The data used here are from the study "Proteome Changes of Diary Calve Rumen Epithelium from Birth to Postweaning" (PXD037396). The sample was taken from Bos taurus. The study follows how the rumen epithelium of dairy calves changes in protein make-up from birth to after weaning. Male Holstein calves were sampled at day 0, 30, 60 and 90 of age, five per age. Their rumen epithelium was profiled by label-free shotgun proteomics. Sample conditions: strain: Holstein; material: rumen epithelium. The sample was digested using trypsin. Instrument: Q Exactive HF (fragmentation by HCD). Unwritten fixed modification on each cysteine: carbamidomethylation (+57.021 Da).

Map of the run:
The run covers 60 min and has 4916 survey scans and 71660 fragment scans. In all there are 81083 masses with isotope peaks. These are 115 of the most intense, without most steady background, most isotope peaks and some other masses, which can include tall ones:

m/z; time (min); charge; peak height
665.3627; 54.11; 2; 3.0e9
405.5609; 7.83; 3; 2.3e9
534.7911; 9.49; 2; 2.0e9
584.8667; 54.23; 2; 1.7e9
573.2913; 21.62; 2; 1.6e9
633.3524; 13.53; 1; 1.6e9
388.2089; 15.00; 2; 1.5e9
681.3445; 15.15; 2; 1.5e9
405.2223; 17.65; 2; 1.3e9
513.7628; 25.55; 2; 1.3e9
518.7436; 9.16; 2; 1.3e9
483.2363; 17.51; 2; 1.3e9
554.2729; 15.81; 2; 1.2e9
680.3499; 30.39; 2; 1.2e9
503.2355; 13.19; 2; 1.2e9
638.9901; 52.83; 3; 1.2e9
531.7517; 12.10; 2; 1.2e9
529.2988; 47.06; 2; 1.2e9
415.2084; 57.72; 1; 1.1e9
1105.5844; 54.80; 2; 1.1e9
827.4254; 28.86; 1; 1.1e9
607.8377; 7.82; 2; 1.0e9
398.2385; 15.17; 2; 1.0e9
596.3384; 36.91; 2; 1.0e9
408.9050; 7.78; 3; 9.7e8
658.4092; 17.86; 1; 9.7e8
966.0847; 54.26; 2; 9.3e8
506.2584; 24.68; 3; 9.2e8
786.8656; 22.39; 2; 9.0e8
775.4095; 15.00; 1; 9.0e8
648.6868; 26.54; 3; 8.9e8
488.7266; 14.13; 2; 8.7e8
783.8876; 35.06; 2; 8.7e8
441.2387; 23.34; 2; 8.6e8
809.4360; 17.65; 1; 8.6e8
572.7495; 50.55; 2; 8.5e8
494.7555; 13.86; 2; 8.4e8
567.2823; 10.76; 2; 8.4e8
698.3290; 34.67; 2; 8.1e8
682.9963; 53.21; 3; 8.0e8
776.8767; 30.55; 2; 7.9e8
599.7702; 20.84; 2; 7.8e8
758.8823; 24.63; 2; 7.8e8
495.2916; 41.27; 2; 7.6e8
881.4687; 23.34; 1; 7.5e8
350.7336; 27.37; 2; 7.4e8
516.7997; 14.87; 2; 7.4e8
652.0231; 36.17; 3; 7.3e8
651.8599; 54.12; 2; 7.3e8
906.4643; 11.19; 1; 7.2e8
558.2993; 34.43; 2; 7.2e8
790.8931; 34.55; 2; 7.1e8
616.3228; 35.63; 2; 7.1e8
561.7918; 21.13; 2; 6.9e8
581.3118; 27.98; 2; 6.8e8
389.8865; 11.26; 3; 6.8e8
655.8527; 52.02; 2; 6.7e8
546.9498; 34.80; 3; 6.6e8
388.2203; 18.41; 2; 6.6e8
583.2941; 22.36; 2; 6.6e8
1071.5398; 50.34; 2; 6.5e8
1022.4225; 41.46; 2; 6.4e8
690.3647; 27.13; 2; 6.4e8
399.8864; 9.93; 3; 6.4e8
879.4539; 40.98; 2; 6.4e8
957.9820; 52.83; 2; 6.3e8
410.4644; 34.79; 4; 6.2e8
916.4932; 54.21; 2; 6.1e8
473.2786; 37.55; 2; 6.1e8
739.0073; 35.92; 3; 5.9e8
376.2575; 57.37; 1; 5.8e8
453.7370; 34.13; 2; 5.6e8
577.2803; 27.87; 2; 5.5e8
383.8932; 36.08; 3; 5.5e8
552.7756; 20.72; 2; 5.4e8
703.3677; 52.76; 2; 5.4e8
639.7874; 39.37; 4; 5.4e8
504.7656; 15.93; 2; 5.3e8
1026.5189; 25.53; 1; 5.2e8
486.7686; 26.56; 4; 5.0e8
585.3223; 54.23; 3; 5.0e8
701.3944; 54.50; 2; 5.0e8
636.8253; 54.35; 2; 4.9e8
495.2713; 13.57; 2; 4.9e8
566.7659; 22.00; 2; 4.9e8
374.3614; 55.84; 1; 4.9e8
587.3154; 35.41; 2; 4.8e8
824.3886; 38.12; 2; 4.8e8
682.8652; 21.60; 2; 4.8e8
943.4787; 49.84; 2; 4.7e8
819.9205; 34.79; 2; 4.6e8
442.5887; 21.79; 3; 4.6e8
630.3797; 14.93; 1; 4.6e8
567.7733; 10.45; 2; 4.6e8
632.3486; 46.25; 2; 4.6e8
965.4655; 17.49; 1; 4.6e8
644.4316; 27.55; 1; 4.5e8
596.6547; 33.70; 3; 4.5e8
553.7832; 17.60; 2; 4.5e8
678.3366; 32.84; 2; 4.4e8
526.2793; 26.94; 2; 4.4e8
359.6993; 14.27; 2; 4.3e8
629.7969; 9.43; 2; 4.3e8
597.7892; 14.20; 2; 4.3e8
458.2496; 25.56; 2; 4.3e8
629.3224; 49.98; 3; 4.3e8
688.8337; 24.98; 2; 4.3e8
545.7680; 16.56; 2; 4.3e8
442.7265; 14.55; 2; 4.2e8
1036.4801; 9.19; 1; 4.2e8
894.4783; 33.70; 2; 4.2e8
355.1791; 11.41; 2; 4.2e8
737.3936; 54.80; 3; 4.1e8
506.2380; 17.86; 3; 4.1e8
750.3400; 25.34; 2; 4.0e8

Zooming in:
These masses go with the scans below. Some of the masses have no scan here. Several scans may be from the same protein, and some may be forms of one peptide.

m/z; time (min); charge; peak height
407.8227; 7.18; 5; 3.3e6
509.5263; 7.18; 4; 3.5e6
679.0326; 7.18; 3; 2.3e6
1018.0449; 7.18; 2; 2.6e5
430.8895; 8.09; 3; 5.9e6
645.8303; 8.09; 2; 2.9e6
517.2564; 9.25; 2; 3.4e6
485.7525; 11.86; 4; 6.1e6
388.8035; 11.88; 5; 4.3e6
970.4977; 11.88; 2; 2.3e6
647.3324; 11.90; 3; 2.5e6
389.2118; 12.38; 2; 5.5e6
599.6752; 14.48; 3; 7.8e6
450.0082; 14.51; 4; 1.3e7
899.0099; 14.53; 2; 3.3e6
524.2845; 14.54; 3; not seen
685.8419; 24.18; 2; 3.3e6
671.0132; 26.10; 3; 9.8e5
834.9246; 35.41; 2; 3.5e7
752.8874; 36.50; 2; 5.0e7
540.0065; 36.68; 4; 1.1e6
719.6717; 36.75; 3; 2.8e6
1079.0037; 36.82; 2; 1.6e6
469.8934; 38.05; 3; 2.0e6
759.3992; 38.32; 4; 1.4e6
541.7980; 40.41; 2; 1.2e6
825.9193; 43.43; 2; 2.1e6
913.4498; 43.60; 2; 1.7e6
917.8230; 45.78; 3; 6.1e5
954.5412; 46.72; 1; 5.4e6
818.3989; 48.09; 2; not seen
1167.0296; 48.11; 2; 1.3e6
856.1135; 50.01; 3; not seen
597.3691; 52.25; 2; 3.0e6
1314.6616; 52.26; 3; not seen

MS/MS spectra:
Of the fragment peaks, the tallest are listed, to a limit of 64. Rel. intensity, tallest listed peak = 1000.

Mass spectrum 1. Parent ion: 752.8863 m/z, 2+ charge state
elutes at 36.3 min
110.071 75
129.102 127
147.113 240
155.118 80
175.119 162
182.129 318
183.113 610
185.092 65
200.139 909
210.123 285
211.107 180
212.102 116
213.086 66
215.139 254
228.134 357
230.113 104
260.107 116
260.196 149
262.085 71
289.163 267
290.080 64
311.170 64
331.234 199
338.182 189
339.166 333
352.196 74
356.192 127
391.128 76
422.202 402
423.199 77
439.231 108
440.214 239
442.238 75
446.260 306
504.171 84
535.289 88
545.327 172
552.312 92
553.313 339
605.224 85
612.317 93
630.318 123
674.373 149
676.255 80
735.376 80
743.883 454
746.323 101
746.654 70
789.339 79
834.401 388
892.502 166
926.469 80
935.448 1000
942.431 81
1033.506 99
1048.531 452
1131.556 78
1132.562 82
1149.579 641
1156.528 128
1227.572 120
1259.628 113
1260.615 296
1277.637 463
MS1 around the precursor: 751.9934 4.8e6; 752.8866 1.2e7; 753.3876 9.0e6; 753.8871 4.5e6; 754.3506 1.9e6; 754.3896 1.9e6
Peak identities: {"147.113": "y1", "260.196": "y2", "331.234": "y3", "446.260": "y4", "545.327": "y5", "674.373": "y6", "834.401": "y7", "935.448": "y8", "1048.531": "y9", "1149.579": "y10", "1277.637": "y11", "228.134": "b2", "356.192": "b3", "129.102": "y1-H2O", "1132.562": "y10-NH3", "1259.628": "y11-H2O", "1260.615": "y11-NH3", "630.318": "y11-H2O++", "210.123": "b2-H2O", "211.107": "b2-NH3", "338.182": "b3-H2O", "339.166": "b3-NH3", "439.231": "b4-H2O", "440.214": "b4-NH3", "552.312": "b5-H2O", "942.431": "b8-H2O", "1156.528": "b10-H2O", "1227.572": "b11-H2O", "200.139": "a2", "743.883": "parent-H2O++", "212.102": "internal QT-H2O", "215.139": "internal TL", "230.113": "internal QT", "262.085": "internal TC", "290.080": "internal CE", "391.128": "internal TCE"}
Peptide: QVQTLTCEVDALK
Confidence: 99%
Runners-up: none

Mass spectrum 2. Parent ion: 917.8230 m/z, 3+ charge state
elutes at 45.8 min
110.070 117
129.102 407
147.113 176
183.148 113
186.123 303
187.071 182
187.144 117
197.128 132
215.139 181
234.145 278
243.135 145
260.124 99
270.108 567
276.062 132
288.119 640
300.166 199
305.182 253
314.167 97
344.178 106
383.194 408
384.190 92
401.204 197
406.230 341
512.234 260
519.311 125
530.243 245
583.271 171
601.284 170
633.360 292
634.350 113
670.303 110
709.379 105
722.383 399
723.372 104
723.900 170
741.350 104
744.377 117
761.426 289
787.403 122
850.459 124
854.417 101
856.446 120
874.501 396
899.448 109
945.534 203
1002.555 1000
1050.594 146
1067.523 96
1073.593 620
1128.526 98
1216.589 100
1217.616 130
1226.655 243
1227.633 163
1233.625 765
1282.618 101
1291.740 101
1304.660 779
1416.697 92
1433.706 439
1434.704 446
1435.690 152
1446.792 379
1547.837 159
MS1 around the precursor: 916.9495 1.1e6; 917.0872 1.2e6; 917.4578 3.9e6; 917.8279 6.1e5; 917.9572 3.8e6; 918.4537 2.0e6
Peak identities: {"722.383": "y6", "1050.594": "y9", "1446.792": "y13", "723.900": "y13++", "1547.837": "y14", "1226.655": "y21++", "186.123": "b2", "300.166": "b3", "110.070": "H immonium"}
Peptide: GKNPEELIWHTPEGISIKPLYSSR
Confidence: 90%
Runners-up: none
Another precursor seems to contribute: DATLEACAGALQNLTASK (2+, m/z 917.45): y1 147.113, b2 187.071, y2 234.145, b3 288.119, y3 305.182, b4 401.204, y4 406.230, y5 519.311, b5 530.243, b6 601.284, y6 633.360, y8 874.501, y9 945.534, y10 1002.555, y11 1073.593, y12 1233.625, y13 1304.660, y14 1433.706

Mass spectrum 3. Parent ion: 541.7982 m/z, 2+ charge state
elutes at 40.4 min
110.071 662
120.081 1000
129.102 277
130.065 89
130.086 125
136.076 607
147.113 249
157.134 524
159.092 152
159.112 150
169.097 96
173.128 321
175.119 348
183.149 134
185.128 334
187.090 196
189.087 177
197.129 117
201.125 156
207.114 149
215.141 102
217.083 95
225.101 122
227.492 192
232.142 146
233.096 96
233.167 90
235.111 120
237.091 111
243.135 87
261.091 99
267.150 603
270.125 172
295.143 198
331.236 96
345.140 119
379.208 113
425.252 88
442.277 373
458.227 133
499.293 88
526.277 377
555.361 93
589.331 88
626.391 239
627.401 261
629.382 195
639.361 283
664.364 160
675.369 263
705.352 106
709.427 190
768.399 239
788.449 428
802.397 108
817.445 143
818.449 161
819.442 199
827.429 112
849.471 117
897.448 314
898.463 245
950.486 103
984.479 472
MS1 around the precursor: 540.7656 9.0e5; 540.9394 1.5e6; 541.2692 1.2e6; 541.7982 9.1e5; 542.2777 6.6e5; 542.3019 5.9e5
Peak identities: {"147.113": "y1", "331.236": "y3", "675.369": "y6", "788.449": "y7", "295.143": "b2", "129.102": "y1-H2O", "130.086": "y1-NH3", "201.125": "y2-NH3", "267.150": "a2", "345.140": "internal SQE", "458.227": "internal LSQE", "120.081": "F immonium"}
Peptide: FFLSQEIAK
Confidence: 98%
Runners-up: none

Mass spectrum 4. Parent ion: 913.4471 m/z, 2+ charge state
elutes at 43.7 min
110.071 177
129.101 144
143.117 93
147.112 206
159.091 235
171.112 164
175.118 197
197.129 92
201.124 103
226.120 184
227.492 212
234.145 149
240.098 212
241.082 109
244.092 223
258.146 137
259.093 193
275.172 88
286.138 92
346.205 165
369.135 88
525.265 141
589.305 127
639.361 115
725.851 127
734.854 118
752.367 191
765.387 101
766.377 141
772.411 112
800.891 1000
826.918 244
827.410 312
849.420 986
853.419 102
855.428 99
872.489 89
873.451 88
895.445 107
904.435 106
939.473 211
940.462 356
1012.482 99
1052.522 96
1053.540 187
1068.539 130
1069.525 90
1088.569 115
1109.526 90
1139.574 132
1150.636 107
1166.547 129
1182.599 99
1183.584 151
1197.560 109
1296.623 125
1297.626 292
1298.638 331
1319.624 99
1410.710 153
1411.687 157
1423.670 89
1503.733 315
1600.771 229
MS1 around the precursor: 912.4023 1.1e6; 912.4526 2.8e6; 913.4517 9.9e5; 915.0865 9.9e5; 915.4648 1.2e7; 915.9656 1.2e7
Peak identities: {"147.112": "y1", "275.172": "y2", "346.205": "y3", "589.305": "y5", "872.489": "y8", "1088.569": "y10", "1319.624": "y12", "1503.733": "y14", "752.367": "y14++", "1600.771": "y15", "800.891": "y15++", "849.420": "y16++", "226.120": "b3", "129.101": "y1-H2O", "258.146": "y2-NH3", "904.435": "parent-H2O++", "159.091": "W immonium"}
Peptide: GAPPPSACSEGLLGWAQK
Confidence: 99%
Runners-up: none

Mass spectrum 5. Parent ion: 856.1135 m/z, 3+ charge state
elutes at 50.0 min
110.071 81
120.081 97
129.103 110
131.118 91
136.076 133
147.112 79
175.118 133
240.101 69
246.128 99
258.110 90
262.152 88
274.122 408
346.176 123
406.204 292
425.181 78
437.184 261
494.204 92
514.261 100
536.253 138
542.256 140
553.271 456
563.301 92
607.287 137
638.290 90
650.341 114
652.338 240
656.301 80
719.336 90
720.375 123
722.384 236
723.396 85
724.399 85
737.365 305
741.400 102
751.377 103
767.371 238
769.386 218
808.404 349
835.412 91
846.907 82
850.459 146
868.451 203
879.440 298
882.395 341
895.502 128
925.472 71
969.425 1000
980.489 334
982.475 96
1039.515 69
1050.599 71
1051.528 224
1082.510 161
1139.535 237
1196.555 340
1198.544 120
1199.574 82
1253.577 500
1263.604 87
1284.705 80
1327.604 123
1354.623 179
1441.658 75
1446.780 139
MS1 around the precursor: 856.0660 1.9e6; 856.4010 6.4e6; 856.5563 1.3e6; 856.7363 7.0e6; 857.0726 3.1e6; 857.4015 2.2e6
Against scan 2, this peptide measures about 185.13 Da lighter. Recurring here: that scan's y6, y9 and y13.
Peak identities: {"175.118": "y1", "262.152": "y2", "722.384": "y6", "1050.599": "y9", "1446.780": "y13", "1199.574": "b10-H2O", "110.071": "H immonium", "136.076": "Y immonium"}
Peptide: NPEELIWHTPEGISIKPLYSSR
Confidence: 60%
Runners-up: something else, probability 40%

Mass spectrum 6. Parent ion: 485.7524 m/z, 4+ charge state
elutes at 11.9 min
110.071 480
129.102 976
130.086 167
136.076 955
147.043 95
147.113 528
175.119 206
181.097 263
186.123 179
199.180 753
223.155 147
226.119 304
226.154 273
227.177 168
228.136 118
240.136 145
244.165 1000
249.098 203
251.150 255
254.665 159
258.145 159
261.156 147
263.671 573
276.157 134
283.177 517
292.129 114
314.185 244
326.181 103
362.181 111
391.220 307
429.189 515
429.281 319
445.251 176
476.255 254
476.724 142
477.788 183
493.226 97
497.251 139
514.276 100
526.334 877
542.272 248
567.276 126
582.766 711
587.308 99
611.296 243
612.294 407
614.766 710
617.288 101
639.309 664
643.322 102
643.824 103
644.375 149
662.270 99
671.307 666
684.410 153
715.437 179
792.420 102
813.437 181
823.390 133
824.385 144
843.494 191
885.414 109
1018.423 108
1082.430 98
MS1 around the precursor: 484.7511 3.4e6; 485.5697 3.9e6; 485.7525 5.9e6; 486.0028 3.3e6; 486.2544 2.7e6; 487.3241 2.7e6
Peak identities: {"147.113": "y1", "244.165": "y2", "429.281": "y4", "526.334": "y5", "263.671": "y5++", "684.410": "y7", "813.437": "y8", "643.322": "y12++", "292.129": "b2", "429.189": "b3", "542.272": "b4", "885.414": "b7", "129.102": "y1-H2O", "130.086": "y1-NH3", "226.154": "y2-H2O", "514.276": "a4", "283.177": "internal PGK", "110.071": "H immonium", "136.076": "Y immonium", "643.824": "y12++ isotope"}
Peptide: YQHLLDDNKEGTPGKPK
Confidence: 99%
Runners-up: none

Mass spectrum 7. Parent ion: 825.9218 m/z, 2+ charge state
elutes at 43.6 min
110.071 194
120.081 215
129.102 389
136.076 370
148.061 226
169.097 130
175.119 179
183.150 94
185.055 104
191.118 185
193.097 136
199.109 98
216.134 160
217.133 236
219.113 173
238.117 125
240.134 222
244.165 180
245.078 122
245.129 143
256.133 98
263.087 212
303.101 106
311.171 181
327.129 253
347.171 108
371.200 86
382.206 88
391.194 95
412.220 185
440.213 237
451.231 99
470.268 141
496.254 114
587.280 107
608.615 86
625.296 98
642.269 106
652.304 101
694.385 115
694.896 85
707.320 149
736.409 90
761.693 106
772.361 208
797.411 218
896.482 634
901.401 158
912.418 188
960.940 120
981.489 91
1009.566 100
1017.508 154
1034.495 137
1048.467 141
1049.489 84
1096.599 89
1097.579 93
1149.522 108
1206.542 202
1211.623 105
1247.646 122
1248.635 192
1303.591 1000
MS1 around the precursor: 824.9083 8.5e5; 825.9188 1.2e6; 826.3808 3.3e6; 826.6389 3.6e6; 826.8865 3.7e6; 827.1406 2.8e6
Peak identities: {"371.200": "y3", "587.280": "y5", "896.482": "y8", "1009.566": "y9", "1096.599": "y10", "1211.623": "y11", "327.129": "b3", "440.213": "b4", "642.269": "b6", "129.102": "y1-H2O", "216.134": "y2-H2O", "412.220": "a4", "110.071": "H immonium"}
Peptide: ET[Dehydrated]NLDSLPLVDTHSK
Confidence: 45%
Runners-up: E[Dehydrated]TNLDSLPLVDTHSK, probability 25%; ETNLD[Dehydrated]SLPLVDTHSK, probability 15%; something else, probability 15%
The fragments leave the site open.

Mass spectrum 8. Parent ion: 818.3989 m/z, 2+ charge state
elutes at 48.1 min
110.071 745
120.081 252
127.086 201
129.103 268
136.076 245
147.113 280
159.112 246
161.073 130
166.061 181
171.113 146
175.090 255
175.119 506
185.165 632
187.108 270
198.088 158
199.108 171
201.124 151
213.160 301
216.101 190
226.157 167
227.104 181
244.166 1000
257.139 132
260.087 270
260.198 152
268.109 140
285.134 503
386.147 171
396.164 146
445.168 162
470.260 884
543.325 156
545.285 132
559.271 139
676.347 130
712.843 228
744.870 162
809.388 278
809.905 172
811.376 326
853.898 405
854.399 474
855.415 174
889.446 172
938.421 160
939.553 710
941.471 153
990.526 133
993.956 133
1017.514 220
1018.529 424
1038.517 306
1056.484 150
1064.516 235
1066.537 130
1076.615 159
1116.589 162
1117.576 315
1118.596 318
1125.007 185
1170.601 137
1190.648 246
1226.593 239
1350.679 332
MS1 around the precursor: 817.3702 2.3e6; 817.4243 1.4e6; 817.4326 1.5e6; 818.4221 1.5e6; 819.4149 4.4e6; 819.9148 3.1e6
Peak identities: {"175.119": "y1", "939.553": "y7", "1076.615": "y8", "1190.648": "y9", "1350.679": "y10", "285.134": "b2", "445.168": "b3", "257.139": "a2", "809.388": "parent-NH3++", "110.071": "H immonium", "120.081": "F immonium"}
Peptide: FHCNHPFLFFIR via the M+1 peak
Confidence: 50%
Runners-up: FHCN[Deamidated]HPFLFFIR, probability 10%; something else, probability 40%
Either deamidation, or the instrument picked a heavier isotope.

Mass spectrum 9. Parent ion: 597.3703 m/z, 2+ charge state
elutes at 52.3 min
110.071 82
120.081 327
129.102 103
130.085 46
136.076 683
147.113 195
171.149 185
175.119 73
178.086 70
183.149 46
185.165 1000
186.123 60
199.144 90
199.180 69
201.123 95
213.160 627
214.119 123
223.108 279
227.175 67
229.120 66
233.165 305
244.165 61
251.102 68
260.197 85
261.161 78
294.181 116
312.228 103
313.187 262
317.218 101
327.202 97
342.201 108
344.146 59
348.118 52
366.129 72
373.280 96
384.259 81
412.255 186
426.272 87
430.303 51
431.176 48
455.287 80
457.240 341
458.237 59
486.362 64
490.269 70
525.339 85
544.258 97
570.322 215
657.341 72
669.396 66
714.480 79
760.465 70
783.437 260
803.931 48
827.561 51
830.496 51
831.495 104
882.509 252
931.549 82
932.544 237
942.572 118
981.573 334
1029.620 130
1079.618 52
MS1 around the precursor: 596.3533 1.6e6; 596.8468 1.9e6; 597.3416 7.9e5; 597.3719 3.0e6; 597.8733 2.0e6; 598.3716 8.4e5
Peak identities: {"147.113": "y1", "294.181": "y2", "457.240": "y3", "570.322": "y4", "669.396": "y5", "783.437": "y6", "882.509": "y7", "981.573": "y8", "213.160": "b2", "312.228": "b3", "525.339": "b5", "129.102": "y1-H2O", "130.085": "y1-NH3", "1029.620": "b9-H2O", "185.165": "a2", "171.149": "internal VV-CO", "186.123": "internal VN-CO", "199.144": "internal VV", "214.119": "internal VN", "313.187": "internal VVN", "327.202": "internal NVI", "412.255": "internal VVVN", "426.272": "internal VNVI", "490.269": "internal NVIY", "120.081": "F immonium", "136.076": "Y immonium"}
Peptide: LVVVNVIYFK
Confidence: 99%
Runners-up: none
Another precursor seems to contribute: LFTAESLIGLK (2+, m/z 596.35): y2 260.197, b2 261.161, y3 317.218, y4 430.303, y8 830.496, y9 931.549

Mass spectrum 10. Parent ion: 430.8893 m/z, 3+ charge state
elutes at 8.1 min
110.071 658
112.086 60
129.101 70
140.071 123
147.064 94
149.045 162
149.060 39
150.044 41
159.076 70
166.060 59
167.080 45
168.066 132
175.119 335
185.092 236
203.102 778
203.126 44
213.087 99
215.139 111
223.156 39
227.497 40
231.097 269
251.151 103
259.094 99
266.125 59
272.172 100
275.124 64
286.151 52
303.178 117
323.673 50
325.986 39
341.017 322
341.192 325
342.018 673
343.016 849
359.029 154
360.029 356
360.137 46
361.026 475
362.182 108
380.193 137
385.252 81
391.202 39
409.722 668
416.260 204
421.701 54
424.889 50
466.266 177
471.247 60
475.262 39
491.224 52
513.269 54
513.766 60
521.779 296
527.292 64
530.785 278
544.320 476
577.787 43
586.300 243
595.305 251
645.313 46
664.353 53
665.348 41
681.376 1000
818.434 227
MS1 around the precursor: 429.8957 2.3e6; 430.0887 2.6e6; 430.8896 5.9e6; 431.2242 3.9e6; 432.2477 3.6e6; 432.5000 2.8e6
Peak identities: {"175.119": "y1", "303.178": "y2", "416.260": "y3", "544.320": "y4", "681.376": "y5", "341.192": "y5++", "818.434": "y6", "409.722": "y6++", "466.266": "y7++", "530.785": "y8++", "595.305": "y9++", "231.097": "b2", "360.137": "b3", "286.151": "y2-NH3", "527.292": "y4-NH3", "664.353": "y5-NH3", "521.779": "y8-H2O++", "586.300": "y9-H2O++", "213.087": "b2-H2O", "203.102": "a2", "424.889": "parent-H2O+++", "223.156": "internal IH-CO", "251.151": "internal IH", "259.094": "internal EE", "266.125": "internal HQ", "275.124": "internal HH", "362.182": "internal EIH-H2O", "380.193": "internal EIH", "110.071": "H immonium", "112.086": "R-NH3 immonium"}
Peptide: TEEIHHQLQR
Confidence: 99%
Runners-up: none

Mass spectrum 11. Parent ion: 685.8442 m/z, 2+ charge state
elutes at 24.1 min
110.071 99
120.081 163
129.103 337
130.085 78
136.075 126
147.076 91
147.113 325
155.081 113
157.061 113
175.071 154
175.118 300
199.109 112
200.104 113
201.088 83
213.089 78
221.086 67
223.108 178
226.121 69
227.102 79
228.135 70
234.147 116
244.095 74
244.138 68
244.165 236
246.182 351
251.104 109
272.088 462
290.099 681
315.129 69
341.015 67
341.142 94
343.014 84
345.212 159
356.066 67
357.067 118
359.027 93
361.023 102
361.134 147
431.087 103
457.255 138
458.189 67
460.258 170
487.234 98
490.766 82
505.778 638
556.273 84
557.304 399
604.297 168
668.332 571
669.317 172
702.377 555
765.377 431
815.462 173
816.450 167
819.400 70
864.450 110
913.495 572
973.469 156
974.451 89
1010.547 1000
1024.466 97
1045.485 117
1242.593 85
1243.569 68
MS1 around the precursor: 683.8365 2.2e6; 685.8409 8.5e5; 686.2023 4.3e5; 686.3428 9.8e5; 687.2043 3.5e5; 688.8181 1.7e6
Peak identities: {"147.113": "y1", "246.182": "y2", "604.297": "y5", "816.450": "y7", "913.495": "y8", "457.255": "y8++", "1010.547": "y9", "505.778": "y9++", "175.071": "b2", "290.099": "b3", "361.134": "b4", "458.189": "b5", "668.332": "b7", "129.103": "y1-H2O", "130.085": "y1-NH3", "157.061": "b2-H2O", "272.088": "b3-H2O", "147.076": "a2", "244.095": "internal NE"}
Peptide: SSDAPPLVNEDVK
Confidence: 99%
Runners-up: none

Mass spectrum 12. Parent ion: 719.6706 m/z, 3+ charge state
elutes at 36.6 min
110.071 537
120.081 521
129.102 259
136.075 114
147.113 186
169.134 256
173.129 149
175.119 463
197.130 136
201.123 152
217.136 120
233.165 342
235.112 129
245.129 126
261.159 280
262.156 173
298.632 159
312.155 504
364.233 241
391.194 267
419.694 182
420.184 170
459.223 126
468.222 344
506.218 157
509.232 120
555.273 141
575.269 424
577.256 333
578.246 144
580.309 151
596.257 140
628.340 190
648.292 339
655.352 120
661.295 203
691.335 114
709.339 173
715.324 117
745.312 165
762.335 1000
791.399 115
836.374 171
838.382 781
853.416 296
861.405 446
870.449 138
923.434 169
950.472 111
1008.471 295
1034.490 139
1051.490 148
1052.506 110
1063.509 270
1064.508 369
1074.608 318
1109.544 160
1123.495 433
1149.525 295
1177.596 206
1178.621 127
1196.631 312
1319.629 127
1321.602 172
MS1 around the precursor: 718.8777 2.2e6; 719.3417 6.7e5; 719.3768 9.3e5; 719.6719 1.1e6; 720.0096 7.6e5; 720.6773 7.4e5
Peak identities: {"175.119": "y1", "391.194": "y3", "506.218": "y4", "577.256": "y5", "648.292": "y6", "762.335": "y7", "861.405": "y8", "1008.471": "y9", "1123.495": "y10", "1319.629": "y12", "509.232": "b4", "596.257": "b5", "298.632": "b5++", "709.339": "b6", "838.382": "b7", "419.694": "b7++", "468.222": "b8++", "1034.490": "b9", "1149.525": "b10", "575.269": "b10++", "745.312": "y7-NH3", "578.246": "b5-H2O", "691.335": "b6-H2O", "169.134": "internal PV-CO", "173.129": "internal SL-CO", "197.130": "internal PV", "201.123": "internal SL", "312.155": "internal PVD", "459.223": "internal PVDF", "110.071": "H immonium", "120.081": "F immonium", "136.075": "Y immonium"}
Peptide: HYHASLEPVDFVNAADESR
Confidence: 99%
Runners-up: none

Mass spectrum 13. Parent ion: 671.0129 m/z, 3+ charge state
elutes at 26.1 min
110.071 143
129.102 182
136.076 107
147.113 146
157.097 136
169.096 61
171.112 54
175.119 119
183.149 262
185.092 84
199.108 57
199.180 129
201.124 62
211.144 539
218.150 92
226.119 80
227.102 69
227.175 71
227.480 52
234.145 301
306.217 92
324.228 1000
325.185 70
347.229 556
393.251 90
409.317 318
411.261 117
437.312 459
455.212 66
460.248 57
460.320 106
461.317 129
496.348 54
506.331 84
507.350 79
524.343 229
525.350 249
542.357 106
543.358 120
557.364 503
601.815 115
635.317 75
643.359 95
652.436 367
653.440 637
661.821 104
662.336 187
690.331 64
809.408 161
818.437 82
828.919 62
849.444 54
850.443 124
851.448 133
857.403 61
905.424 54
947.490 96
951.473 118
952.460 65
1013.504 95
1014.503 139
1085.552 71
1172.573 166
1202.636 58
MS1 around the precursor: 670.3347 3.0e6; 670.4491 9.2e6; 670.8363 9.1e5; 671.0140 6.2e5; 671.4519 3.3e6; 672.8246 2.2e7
Peak identities: {"147.113": "y1", "218.150": "y2", "690.331": "y6", "818.437": "y7", "1202.636": "y11", "601.815": "y11++", "828.919": "y15++", "809.408": "b7", "129.102": "y1-H2O", "201.124": "y2-NH3", "169.096": "b3-H2O++"}
Peptide: KPEPELDPSSIKEVDEAK
Confidence: 90%
Runners-up: none

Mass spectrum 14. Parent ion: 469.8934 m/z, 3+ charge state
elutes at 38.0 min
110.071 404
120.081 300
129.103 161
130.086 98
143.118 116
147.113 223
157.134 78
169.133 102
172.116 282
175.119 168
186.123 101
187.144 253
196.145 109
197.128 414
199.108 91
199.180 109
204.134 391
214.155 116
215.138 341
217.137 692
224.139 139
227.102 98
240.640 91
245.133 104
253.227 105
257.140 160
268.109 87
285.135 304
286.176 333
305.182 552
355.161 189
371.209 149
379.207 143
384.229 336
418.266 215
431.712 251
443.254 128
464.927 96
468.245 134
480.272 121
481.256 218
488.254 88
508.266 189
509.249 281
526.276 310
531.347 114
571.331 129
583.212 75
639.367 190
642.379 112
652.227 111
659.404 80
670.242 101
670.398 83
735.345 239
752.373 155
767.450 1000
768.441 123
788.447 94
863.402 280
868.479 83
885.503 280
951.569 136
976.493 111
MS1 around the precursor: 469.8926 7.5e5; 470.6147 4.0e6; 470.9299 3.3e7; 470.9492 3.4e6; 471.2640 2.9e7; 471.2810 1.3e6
Peak identities: {"175.119": "y1", "379.207": "y3", "526.276": "y4", "639.367": "y5", "583.212": "b5", "670.242": "b6", "508.266": "y4-H2O", "509.249": "y4-NH3", "652.227": "b6-H2O", "110.071": "H immonium", "120.081": "F immonium"}
Peptide: HNESDSVLFFGR
Confidence: 99%
Runners-up: none

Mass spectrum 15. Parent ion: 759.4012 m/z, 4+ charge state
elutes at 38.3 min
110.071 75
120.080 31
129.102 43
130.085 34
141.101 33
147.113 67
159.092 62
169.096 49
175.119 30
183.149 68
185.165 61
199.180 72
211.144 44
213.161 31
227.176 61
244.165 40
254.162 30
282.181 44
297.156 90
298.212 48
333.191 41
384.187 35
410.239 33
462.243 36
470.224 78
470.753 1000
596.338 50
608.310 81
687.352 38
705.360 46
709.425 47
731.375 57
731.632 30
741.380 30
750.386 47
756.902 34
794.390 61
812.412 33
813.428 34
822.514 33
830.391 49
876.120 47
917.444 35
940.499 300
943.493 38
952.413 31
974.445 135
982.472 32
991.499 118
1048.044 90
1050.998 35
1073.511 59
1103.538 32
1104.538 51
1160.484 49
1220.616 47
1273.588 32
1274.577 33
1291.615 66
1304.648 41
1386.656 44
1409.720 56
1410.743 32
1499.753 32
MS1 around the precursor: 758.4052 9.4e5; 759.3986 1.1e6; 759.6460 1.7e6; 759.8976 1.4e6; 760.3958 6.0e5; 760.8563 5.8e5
Peak identities: {"147.113": "y1", "333.191": "y2", "687.352": "y5", "940.499": "y7", "470.753": "y7++", "1409.720": "y12", "705.360": "y12++", "211.144": "b2", "282.181": "b3", "410.239": "b4", "596.338": "b6", "709.425": "b7", "822.514": "b8", "813.428": "b15++", "1048.044": "b20++", "731.375": "b21+++", "129.102": "y1-H2O", "130.085": "y1-NH3", "462.243": "y7-NH3++", "1304.648": "y23-NH3++", "183.149": "a2", "141.101": "internal PA-CO", "169.096": "internal PA", "185.165": "internal VI-CO", "213.161": "internal VI", "254.162": "internal PR", "297.156": "internal PAQ", "384.187": "internal PAQS", "470.224": "internal PTGVD", "608.310": "internal PRPEQ", "794.390": "internal PRPEQW", "110.071": "H immonium", "159.092": "W immonium"}
Peptide: IPAQSVILLHACAHNPTGVDPRPEQWK
Confidence: 90%
Runners-up: none
Another precursor seems to contribute: IIAFVGSPVEDNEK (2+, m/z 759.40): b2 227.176, b3 298.212, y7 830.391, y9 974.445, y10 1073.511, y12 1291.615

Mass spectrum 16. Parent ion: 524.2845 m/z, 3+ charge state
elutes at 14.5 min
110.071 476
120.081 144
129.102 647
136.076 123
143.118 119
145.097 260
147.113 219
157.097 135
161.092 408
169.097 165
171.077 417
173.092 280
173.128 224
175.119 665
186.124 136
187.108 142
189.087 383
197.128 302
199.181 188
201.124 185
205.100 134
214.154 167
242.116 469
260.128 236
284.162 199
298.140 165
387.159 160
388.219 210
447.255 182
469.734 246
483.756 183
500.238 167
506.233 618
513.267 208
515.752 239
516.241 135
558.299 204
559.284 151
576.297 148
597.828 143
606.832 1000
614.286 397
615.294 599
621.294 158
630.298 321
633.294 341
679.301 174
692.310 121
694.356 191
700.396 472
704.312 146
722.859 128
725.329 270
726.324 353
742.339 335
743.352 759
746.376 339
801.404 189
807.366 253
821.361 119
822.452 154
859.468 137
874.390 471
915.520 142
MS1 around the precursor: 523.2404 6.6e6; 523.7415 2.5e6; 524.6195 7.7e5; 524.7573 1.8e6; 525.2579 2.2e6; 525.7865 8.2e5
Peak identities: {"147.113": "y1", "388.219": "y4", "700.396": "y7", "915.520": "y9", "558.299": "y11++", "606.832": "y12++", "189.087": "b2", "260.128": "b3", "743.352": "b8", "129.102": "y1-H2O", "186.124": "y2-H2O", "187.108": "y2-NH3", "597.828": "y12-H2O++", "171.077": "b2-H2O", "242.116": "b3-H2O", "161.092": "a2", "298.140": "internal PAE", "513.267": "internal PAESK"}
Peptide: TSAVPAESKPSKPSGK
Confidence: 99%
Runners-up: none

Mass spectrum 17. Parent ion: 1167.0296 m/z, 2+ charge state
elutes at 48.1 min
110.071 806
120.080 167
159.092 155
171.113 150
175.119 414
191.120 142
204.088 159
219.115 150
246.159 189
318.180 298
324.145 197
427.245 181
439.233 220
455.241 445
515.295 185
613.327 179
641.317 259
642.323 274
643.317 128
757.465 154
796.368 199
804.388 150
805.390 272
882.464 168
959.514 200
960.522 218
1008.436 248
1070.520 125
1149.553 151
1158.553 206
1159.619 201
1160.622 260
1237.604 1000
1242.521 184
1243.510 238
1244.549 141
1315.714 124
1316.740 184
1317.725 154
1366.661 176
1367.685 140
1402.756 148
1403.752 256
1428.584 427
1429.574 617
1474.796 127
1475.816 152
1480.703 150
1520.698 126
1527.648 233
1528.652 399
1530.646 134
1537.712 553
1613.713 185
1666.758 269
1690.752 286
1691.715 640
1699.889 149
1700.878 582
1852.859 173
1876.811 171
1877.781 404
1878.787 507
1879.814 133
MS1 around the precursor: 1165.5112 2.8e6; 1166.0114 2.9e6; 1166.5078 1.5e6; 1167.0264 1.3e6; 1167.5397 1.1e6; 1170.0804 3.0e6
Peak identities: {"175.119": "y1", "439.233": "y3", "882.464": "y7", "1237.604": "y10", "1366.661": "y11", "1480.703": "y12", "1537.712": "y13", "1666.758": "y14", "1852.859": "y15", "1008.436": "y16++", "171.113": "b2", "318.180": "b3", "796.368": "b6", "1520.698": "y13-NH3", "1876.811": "b16-H2O", "120.080": "F immonium", "159.092": "W immonium"}
Peptide: VAFYWEGNEPEETTQITYR
Confidence: 90%
Runners-up: none

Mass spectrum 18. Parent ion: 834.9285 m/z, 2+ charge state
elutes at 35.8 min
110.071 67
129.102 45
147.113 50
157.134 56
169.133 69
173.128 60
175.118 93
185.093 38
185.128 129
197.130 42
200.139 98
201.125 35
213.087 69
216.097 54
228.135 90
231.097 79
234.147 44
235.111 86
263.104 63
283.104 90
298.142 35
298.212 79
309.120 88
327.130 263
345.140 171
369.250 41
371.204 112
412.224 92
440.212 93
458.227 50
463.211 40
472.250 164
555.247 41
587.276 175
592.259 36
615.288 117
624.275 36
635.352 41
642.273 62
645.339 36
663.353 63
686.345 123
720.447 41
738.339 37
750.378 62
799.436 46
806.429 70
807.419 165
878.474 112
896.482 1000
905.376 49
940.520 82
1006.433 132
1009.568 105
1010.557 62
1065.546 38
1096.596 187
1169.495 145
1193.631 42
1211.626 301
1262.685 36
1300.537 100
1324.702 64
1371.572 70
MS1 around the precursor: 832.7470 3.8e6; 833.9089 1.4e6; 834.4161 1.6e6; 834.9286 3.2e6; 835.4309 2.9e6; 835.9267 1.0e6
Peak identities: {"147.113": "y1", "234.147": "y2", "371.204": "y3", "472.250": "y4", "587.276": "y5", "686.345": "y6", "799.436": "y7", "896.482": "y8", "1009.568": "y9", "1096.596": "y10", "1211.626": "y11", "1324.702": "y12", "231.097": "b2", "345.140": "b3", "458.227": "b4", "129.102": "y1-H2O", "878.474": "y8-H2O", "213.087": "b2-H2O", "327.130": "b3-H2O", "440.212": "b4-H2O", "555.247": "b5-H2O", "642.273": "b6-H2O", "1065.546": "b10-NH3", "173.128": "internal SL-CO", "200.139": "internal NL-CO", "201.125": "internal SL", "216.097": "internal TN", "228.135": "internal NL", "110.071": "H immonium"}
Peptide: ETNLDSLPLVDTHSK
Confidence: 99%
Runners-up: none

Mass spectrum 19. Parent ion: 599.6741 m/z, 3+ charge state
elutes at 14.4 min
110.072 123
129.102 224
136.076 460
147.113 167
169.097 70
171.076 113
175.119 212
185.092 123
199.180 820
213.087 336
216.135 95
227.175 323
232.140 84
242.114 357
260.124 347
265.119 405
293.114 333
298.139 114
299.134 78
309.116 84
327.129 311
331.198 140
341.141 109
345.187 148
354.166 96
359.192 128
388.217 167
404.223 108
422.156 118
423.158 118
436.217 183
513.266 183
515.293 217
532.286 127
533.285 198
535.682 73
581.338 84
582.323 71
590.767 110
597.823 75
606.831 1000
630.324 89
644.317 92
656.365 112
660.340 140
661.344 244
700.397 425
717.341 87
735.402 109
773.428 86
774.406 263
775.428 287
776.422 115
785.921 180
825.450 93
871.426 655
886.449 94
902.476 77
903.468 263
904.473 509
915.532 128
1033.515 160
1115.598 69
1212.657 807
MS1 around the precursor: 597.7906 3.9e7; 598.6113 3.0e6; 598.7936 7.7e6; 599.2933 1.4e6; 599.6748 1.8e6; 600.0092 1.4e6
Relative to scan 16, the neutral mass is about 226.17 Da heavier. Shared peaks include that scan's y1, y4, y7, y9 and y12++.
Peak identities: {"147.113": "y1", "388.217": "y4", "700.397": "y7", "915.532": "y9", "1115.598": "y11", "1212.657": "y12", "606.831": "y12++", "656.365": "y13++", "735.402": "y15++", "785.921": "y16++", "227.175": "b2", "129.102": "y1-H2O", "597.823": "y12-H2O++", "199.180": "a2", "242.114": "internal PSG", "260.124": "internal TSA", "298.139": "internal PAE", "359.192": "internal TSAV", "513.266": "internal PAESK"}
Peptide: LLTSAVPAESKPSKPSGK
Confidence: 99%
Runners-up: none

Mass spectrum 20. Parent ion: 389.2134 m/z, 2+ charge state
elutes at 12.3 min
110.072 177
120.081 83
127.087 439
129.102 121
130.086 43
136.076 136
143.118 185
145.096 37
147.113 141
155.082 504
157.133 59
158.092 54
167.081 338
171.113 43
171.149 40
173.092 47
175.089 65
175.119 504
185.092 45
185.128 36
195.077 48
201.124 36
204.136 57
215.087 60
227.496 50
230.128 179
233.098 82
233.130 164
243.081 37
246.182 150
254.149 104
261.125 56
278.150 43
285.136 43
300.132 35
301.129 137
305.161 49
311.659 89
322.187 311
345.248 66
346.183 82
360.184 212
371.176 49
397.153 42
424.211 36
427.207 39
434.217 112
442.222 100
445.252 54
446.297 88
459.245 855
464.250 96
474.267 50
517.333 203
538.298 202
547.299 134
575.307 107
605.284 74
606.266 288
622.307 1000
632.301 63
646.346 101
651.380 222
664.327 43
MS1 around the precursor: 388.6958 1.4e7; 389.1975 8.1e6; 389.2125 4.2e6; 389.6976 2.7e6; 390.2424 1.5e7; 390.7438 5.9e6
Peak identities: {"147.113": "y1", "246.182": "y2", "345.248": "y3", "446.297": "y4", "517.333": "y5", "129.102": "y1-H2O", "130.086": "y1-NH3", "243.081": "b2-H2O", "233.098": "a2"}
Peptide: EMATVVK
Confidence: 90%
Runners-up: none

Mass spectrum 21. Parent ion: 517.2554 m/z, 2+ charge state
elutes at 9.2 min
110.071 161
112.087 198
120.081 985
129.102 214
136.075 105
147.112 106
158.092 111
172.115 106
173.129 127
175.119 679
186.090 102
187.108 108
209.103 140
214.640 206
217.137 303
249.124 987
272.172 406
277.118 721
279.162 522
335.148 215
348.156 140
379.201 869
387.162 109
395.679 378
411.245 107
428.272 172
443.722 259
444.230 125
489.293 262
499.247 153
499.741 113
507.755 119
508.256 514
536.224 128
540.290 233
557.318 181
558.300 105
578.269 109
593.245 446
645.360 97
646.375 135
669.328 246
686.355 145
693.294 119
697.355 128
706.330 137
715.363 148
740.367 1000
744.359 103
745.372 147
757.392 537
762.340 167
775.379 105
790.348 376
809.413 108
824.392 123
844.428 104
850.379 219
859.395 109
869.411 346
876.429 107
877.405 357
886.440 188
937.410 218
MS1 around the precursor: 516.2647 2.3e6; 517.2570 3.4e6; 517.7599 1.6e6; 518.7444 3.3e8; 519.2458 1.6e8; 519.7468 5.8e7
Peak identities: {"175.119": "y1", "272.172": "y2", "428.272": "y3", "557.318": "y4", "279.162": "y4++", "686.355": "y5", "757.392": "y6", "379.201": "y6++", "886.440": "y7", "443.722": "y7++", "277.118": "b2", "348.156": "b3", "762.340": "b6", "859.395": "b7", "158.092": "y1-NH3", "411.245": "y3-NH3", "540.290": "y4-NH3", "669.328": "y5-NH3", "740.367": "y6-NH3", "869.411": "y7-NH3", "249.124": "a2", "508.256": "parent-H2O++", "112.087": "R-NH3 immonium", "120.081": "F immonium"}
Peptide: FEAEERPR
Confidence: 99%
Runners-up: none

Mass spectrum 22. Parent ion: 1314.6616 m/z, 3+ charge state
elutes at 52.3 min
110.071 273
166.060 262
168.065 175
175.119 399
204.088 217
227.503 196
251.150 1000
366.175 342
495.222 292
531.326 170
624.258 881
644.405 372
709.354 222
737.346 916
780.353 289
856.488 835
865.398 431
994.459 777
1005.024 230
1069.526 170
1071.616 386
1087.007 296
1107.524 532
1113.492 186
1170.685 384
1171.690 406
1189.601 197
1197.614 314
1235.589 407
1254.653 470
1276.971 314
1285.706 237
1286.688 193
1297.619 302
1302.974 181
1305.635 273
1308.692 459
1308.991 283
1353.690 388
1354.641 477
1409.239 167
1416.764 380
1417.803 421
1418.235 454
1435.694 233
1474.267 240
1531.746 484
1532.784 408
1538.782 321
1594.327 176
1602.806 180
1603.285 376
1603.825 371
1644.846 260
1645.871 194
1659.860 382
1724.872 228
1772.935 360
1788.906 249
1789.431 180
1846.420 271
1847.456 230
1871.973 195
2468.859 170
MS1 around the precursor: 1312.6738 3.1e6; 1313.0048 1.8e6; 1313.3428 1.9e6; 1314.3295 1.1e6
Peak identities: {"175.119": "y1", "531.326": "y5", "644.405": "y6", "856.488": "y8", "1071.616": "y10", "1170.685": "y11", "1285.706": "y12", "1416.764": "y13", "1644.846": "y15", "1772.935": "y16", "1871.973": "y17", "1005.024": "y18++", "1197.614": "y21++", "1353.690": "y24++", "1474.267": "y26++", "1538.782": "y27++", "1602.806": "y28++", "251.150": "b2", "366.175": "b3", "495.222": "b4", "624.258": "b5", "737.346": "b6", "865.398": "b7", "994.459": "b8", "1107.524": "b9", "1235.589": "b10", "1435.694": "b24++", "1409.239": "y25-NH3++", "1594.327": "y28-NH3++", "709.354": "a6", "110.071": "H immonium", "1171.690": "y11 isotope"}
Peptide: LHDEEIQELQAQIQEQHVQIDMDVSKPDLTAALR via the M+1 peak
Confidence: 90%
Runners-up: none

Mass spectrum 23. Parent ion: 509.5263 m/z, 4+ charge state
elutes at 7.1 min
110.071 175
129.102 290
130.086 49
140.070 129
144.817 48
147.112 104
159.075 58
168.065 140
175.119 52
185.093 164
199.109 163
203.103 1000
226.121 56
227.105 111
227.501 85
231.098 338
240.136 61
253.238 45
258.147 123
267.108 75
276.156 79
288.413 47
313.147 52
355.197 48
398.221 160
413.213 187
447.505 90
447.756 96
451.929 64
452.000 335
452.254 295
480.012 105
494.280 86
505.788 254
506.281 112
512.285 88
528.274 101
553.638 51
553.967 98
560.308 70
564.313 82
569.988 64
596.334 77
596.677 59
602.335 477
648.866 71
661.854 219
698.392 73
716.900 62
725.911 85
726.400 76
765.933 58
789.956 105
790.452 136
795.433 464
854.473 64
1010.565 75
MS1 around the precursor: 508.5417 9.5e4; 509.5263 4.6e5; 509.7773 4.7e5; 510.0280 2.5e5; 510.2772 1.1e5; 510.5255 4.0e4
Peak identities: {"147.112": "y1", "276.156": "y2", "413.213": "y3", "512.285": "y4", "698.392": "y6", "795.433": "y7", "398.221": "y7++", "1010.565": "y9", "505.788": "y9++", "661.854": "y12++", "725.911": "y13++", "789.956": "y14++", "854.473": "y15++", "569.988": "y15+++", "602.335": "y16+++", "231.098": "b2", "129.102": "y1-H2O", "130.086": "y1-NH3", "258.147": "y2-H2O", "494.280": "y4-H2O", "716.900": "y13-H2O++", "203.103": "a2", "185.093": "internal PS", "199.109": "internal EP-CO", "226.121": "internal PQ", "227.105": "internal EP", "267.108": "internal HE", "355.197": "internal PEK", "110.071": "H immonium", "790.452": "y14++ isotope"}
Peptide: TEPEKKPQSSKPSVVHEK
Confidence: 99%
Runners-up: none

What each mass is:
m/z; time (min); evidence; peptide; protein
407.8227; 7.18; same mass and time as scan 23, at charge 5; TEPEKKPQSSKPSVVHEK; Calpastatin (Q9XSX1)
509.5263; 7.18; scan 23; TEPEKKPQSSKPSVVHEK; Calpastatin (Q9XSX1)
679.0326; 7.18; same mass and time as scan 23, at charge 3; TEPEKKPQSSKPSVVHEK; Calpastatin (Q9XSX1)
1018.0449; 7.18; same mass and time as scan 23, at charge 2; TEPEKKPQSSKPSVVHEK; Calpastatin (Q9XSX1)
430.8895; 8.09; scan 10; TEEIHHQLQR; SERPINB13
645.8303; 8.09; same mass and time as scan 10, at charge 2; TEEIHHQLQR; SERPINB13
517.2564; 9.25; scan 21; FEAEERPR; PRDX4
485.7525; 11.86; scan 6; YQHLLDDNKEGTPGKPK; Calpastatin (Q9XSX1)
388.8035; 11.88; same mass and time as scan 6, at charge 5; YQHLLDDNKEGTPGKPK; Calpastatin (Q9XSX1)
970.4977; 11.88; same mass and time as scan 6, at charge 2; YQHLLDDNKEGTPGKPK; Calpastatin (Q9XSX1)
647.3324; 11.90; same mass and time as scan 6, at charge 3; YQHLLDDNKEGTPGKPK; Calpastatin (Q9XSX1)
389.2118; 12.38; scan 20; EMATVVK; GOT2
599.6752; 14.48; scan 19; LLTSAVPAESKPSKPSGK; Calpastatin (Q9XSX1)
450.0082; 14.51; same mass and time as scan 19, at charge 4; LLTSAVPAESKPSKPSGK; Calpastatin (Q9XSX1)
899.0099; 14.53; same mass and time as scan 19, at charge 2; LLTSAVPAESKPSKPSGK; Calpastatin (Q9XSX1)
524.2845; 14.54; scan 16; TSAVPAESKPSKPSGK; Calpastatin (Q9XSX1)
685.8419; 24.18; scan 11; SSDAPPLVNEDVK; RPN1
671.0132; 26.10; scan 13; KPEPELDPSSIKEVDEAK; Calpastatin (Q9XSX1)
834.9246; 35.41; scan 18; ETNLDSLPLVDTHSK; VIM
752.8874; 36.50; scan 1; QVQTLTCEVDALK; VIM
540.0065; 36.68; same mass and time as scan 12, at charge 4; HYHASLEPVDFVNAADESR; SERPINB13
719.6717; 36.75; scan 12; HYHASLEPVDFVNAADESR; SERPINB13
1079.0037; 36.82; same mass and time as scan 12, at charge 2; HYHASLEPVDFVNAADESR; SERPINB13
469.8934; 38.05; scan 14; HNESDSVLFFGR; SERPINB13
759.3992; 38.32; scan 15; IPAQSVILLHACAHNPTGVDPRPEQWK; GOT2
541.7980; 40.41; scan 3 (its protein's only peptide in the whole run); FFLSQEIAK; CASP8 (rests on one peptide)
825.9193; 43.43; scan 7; ET[Dehydrated]NLDSLPLVDTHSK (site uncertain); VIM
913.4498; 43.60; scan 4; GAPPPSACSEGLLGWAQK; TNKS1BP1
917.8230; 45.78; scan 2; GKNPEELIWHTPEGISIKPLYSSR; a variant or close relative of MMUT
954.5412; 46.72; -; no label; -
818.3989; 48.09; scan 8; FHCNHPFLFFIR via the M+1 peak (uncertain); SERPINB13, if the peptide is right
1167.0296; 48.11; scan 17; VAFYWEGNEPEETTQITYR; ACSS2
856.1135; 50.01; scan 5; NPEELIWHTPEGISIKPLYSSR (uncertain); a variant or close relative of MMUT, if the peptide is right
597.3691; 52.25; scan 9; LVVVNVIYFK; SERPINB13
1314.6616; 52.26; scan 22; LHDEEIQELQAQIQEQHVQIDMDVSKPDLTAALR via the M+1 peak; VIM

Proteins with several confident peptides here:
- Scans 1, 7, 18 and 22: 3 peptides of Vimentin (VIM, P48616). These scans cover residues 237-270, 322-334 and 425-439 of its 466 residues.
- Scans 6, 13, 16, 19 and 23: 5 peptides of Calpastatin (Q9XSX1). These scans cover residues 101-118, 203-220, 373-390 and 690-706 of its 786 residues.
- Scans 9, 10, 12 and 14: 4 peptides of Serpin family B member 13 (SERPINB13, E1BIP8). These scans cover residues 80-89, 128-146, 176-185 and 369-380 of its 384 residues. Scan 8 may belong here too.
- Scans 15 and 20: 2 peptides of Aspartate aminotransferase, mitochondrial (GOT2, P12344). These scans cover residues 201-234 of its 430 residues.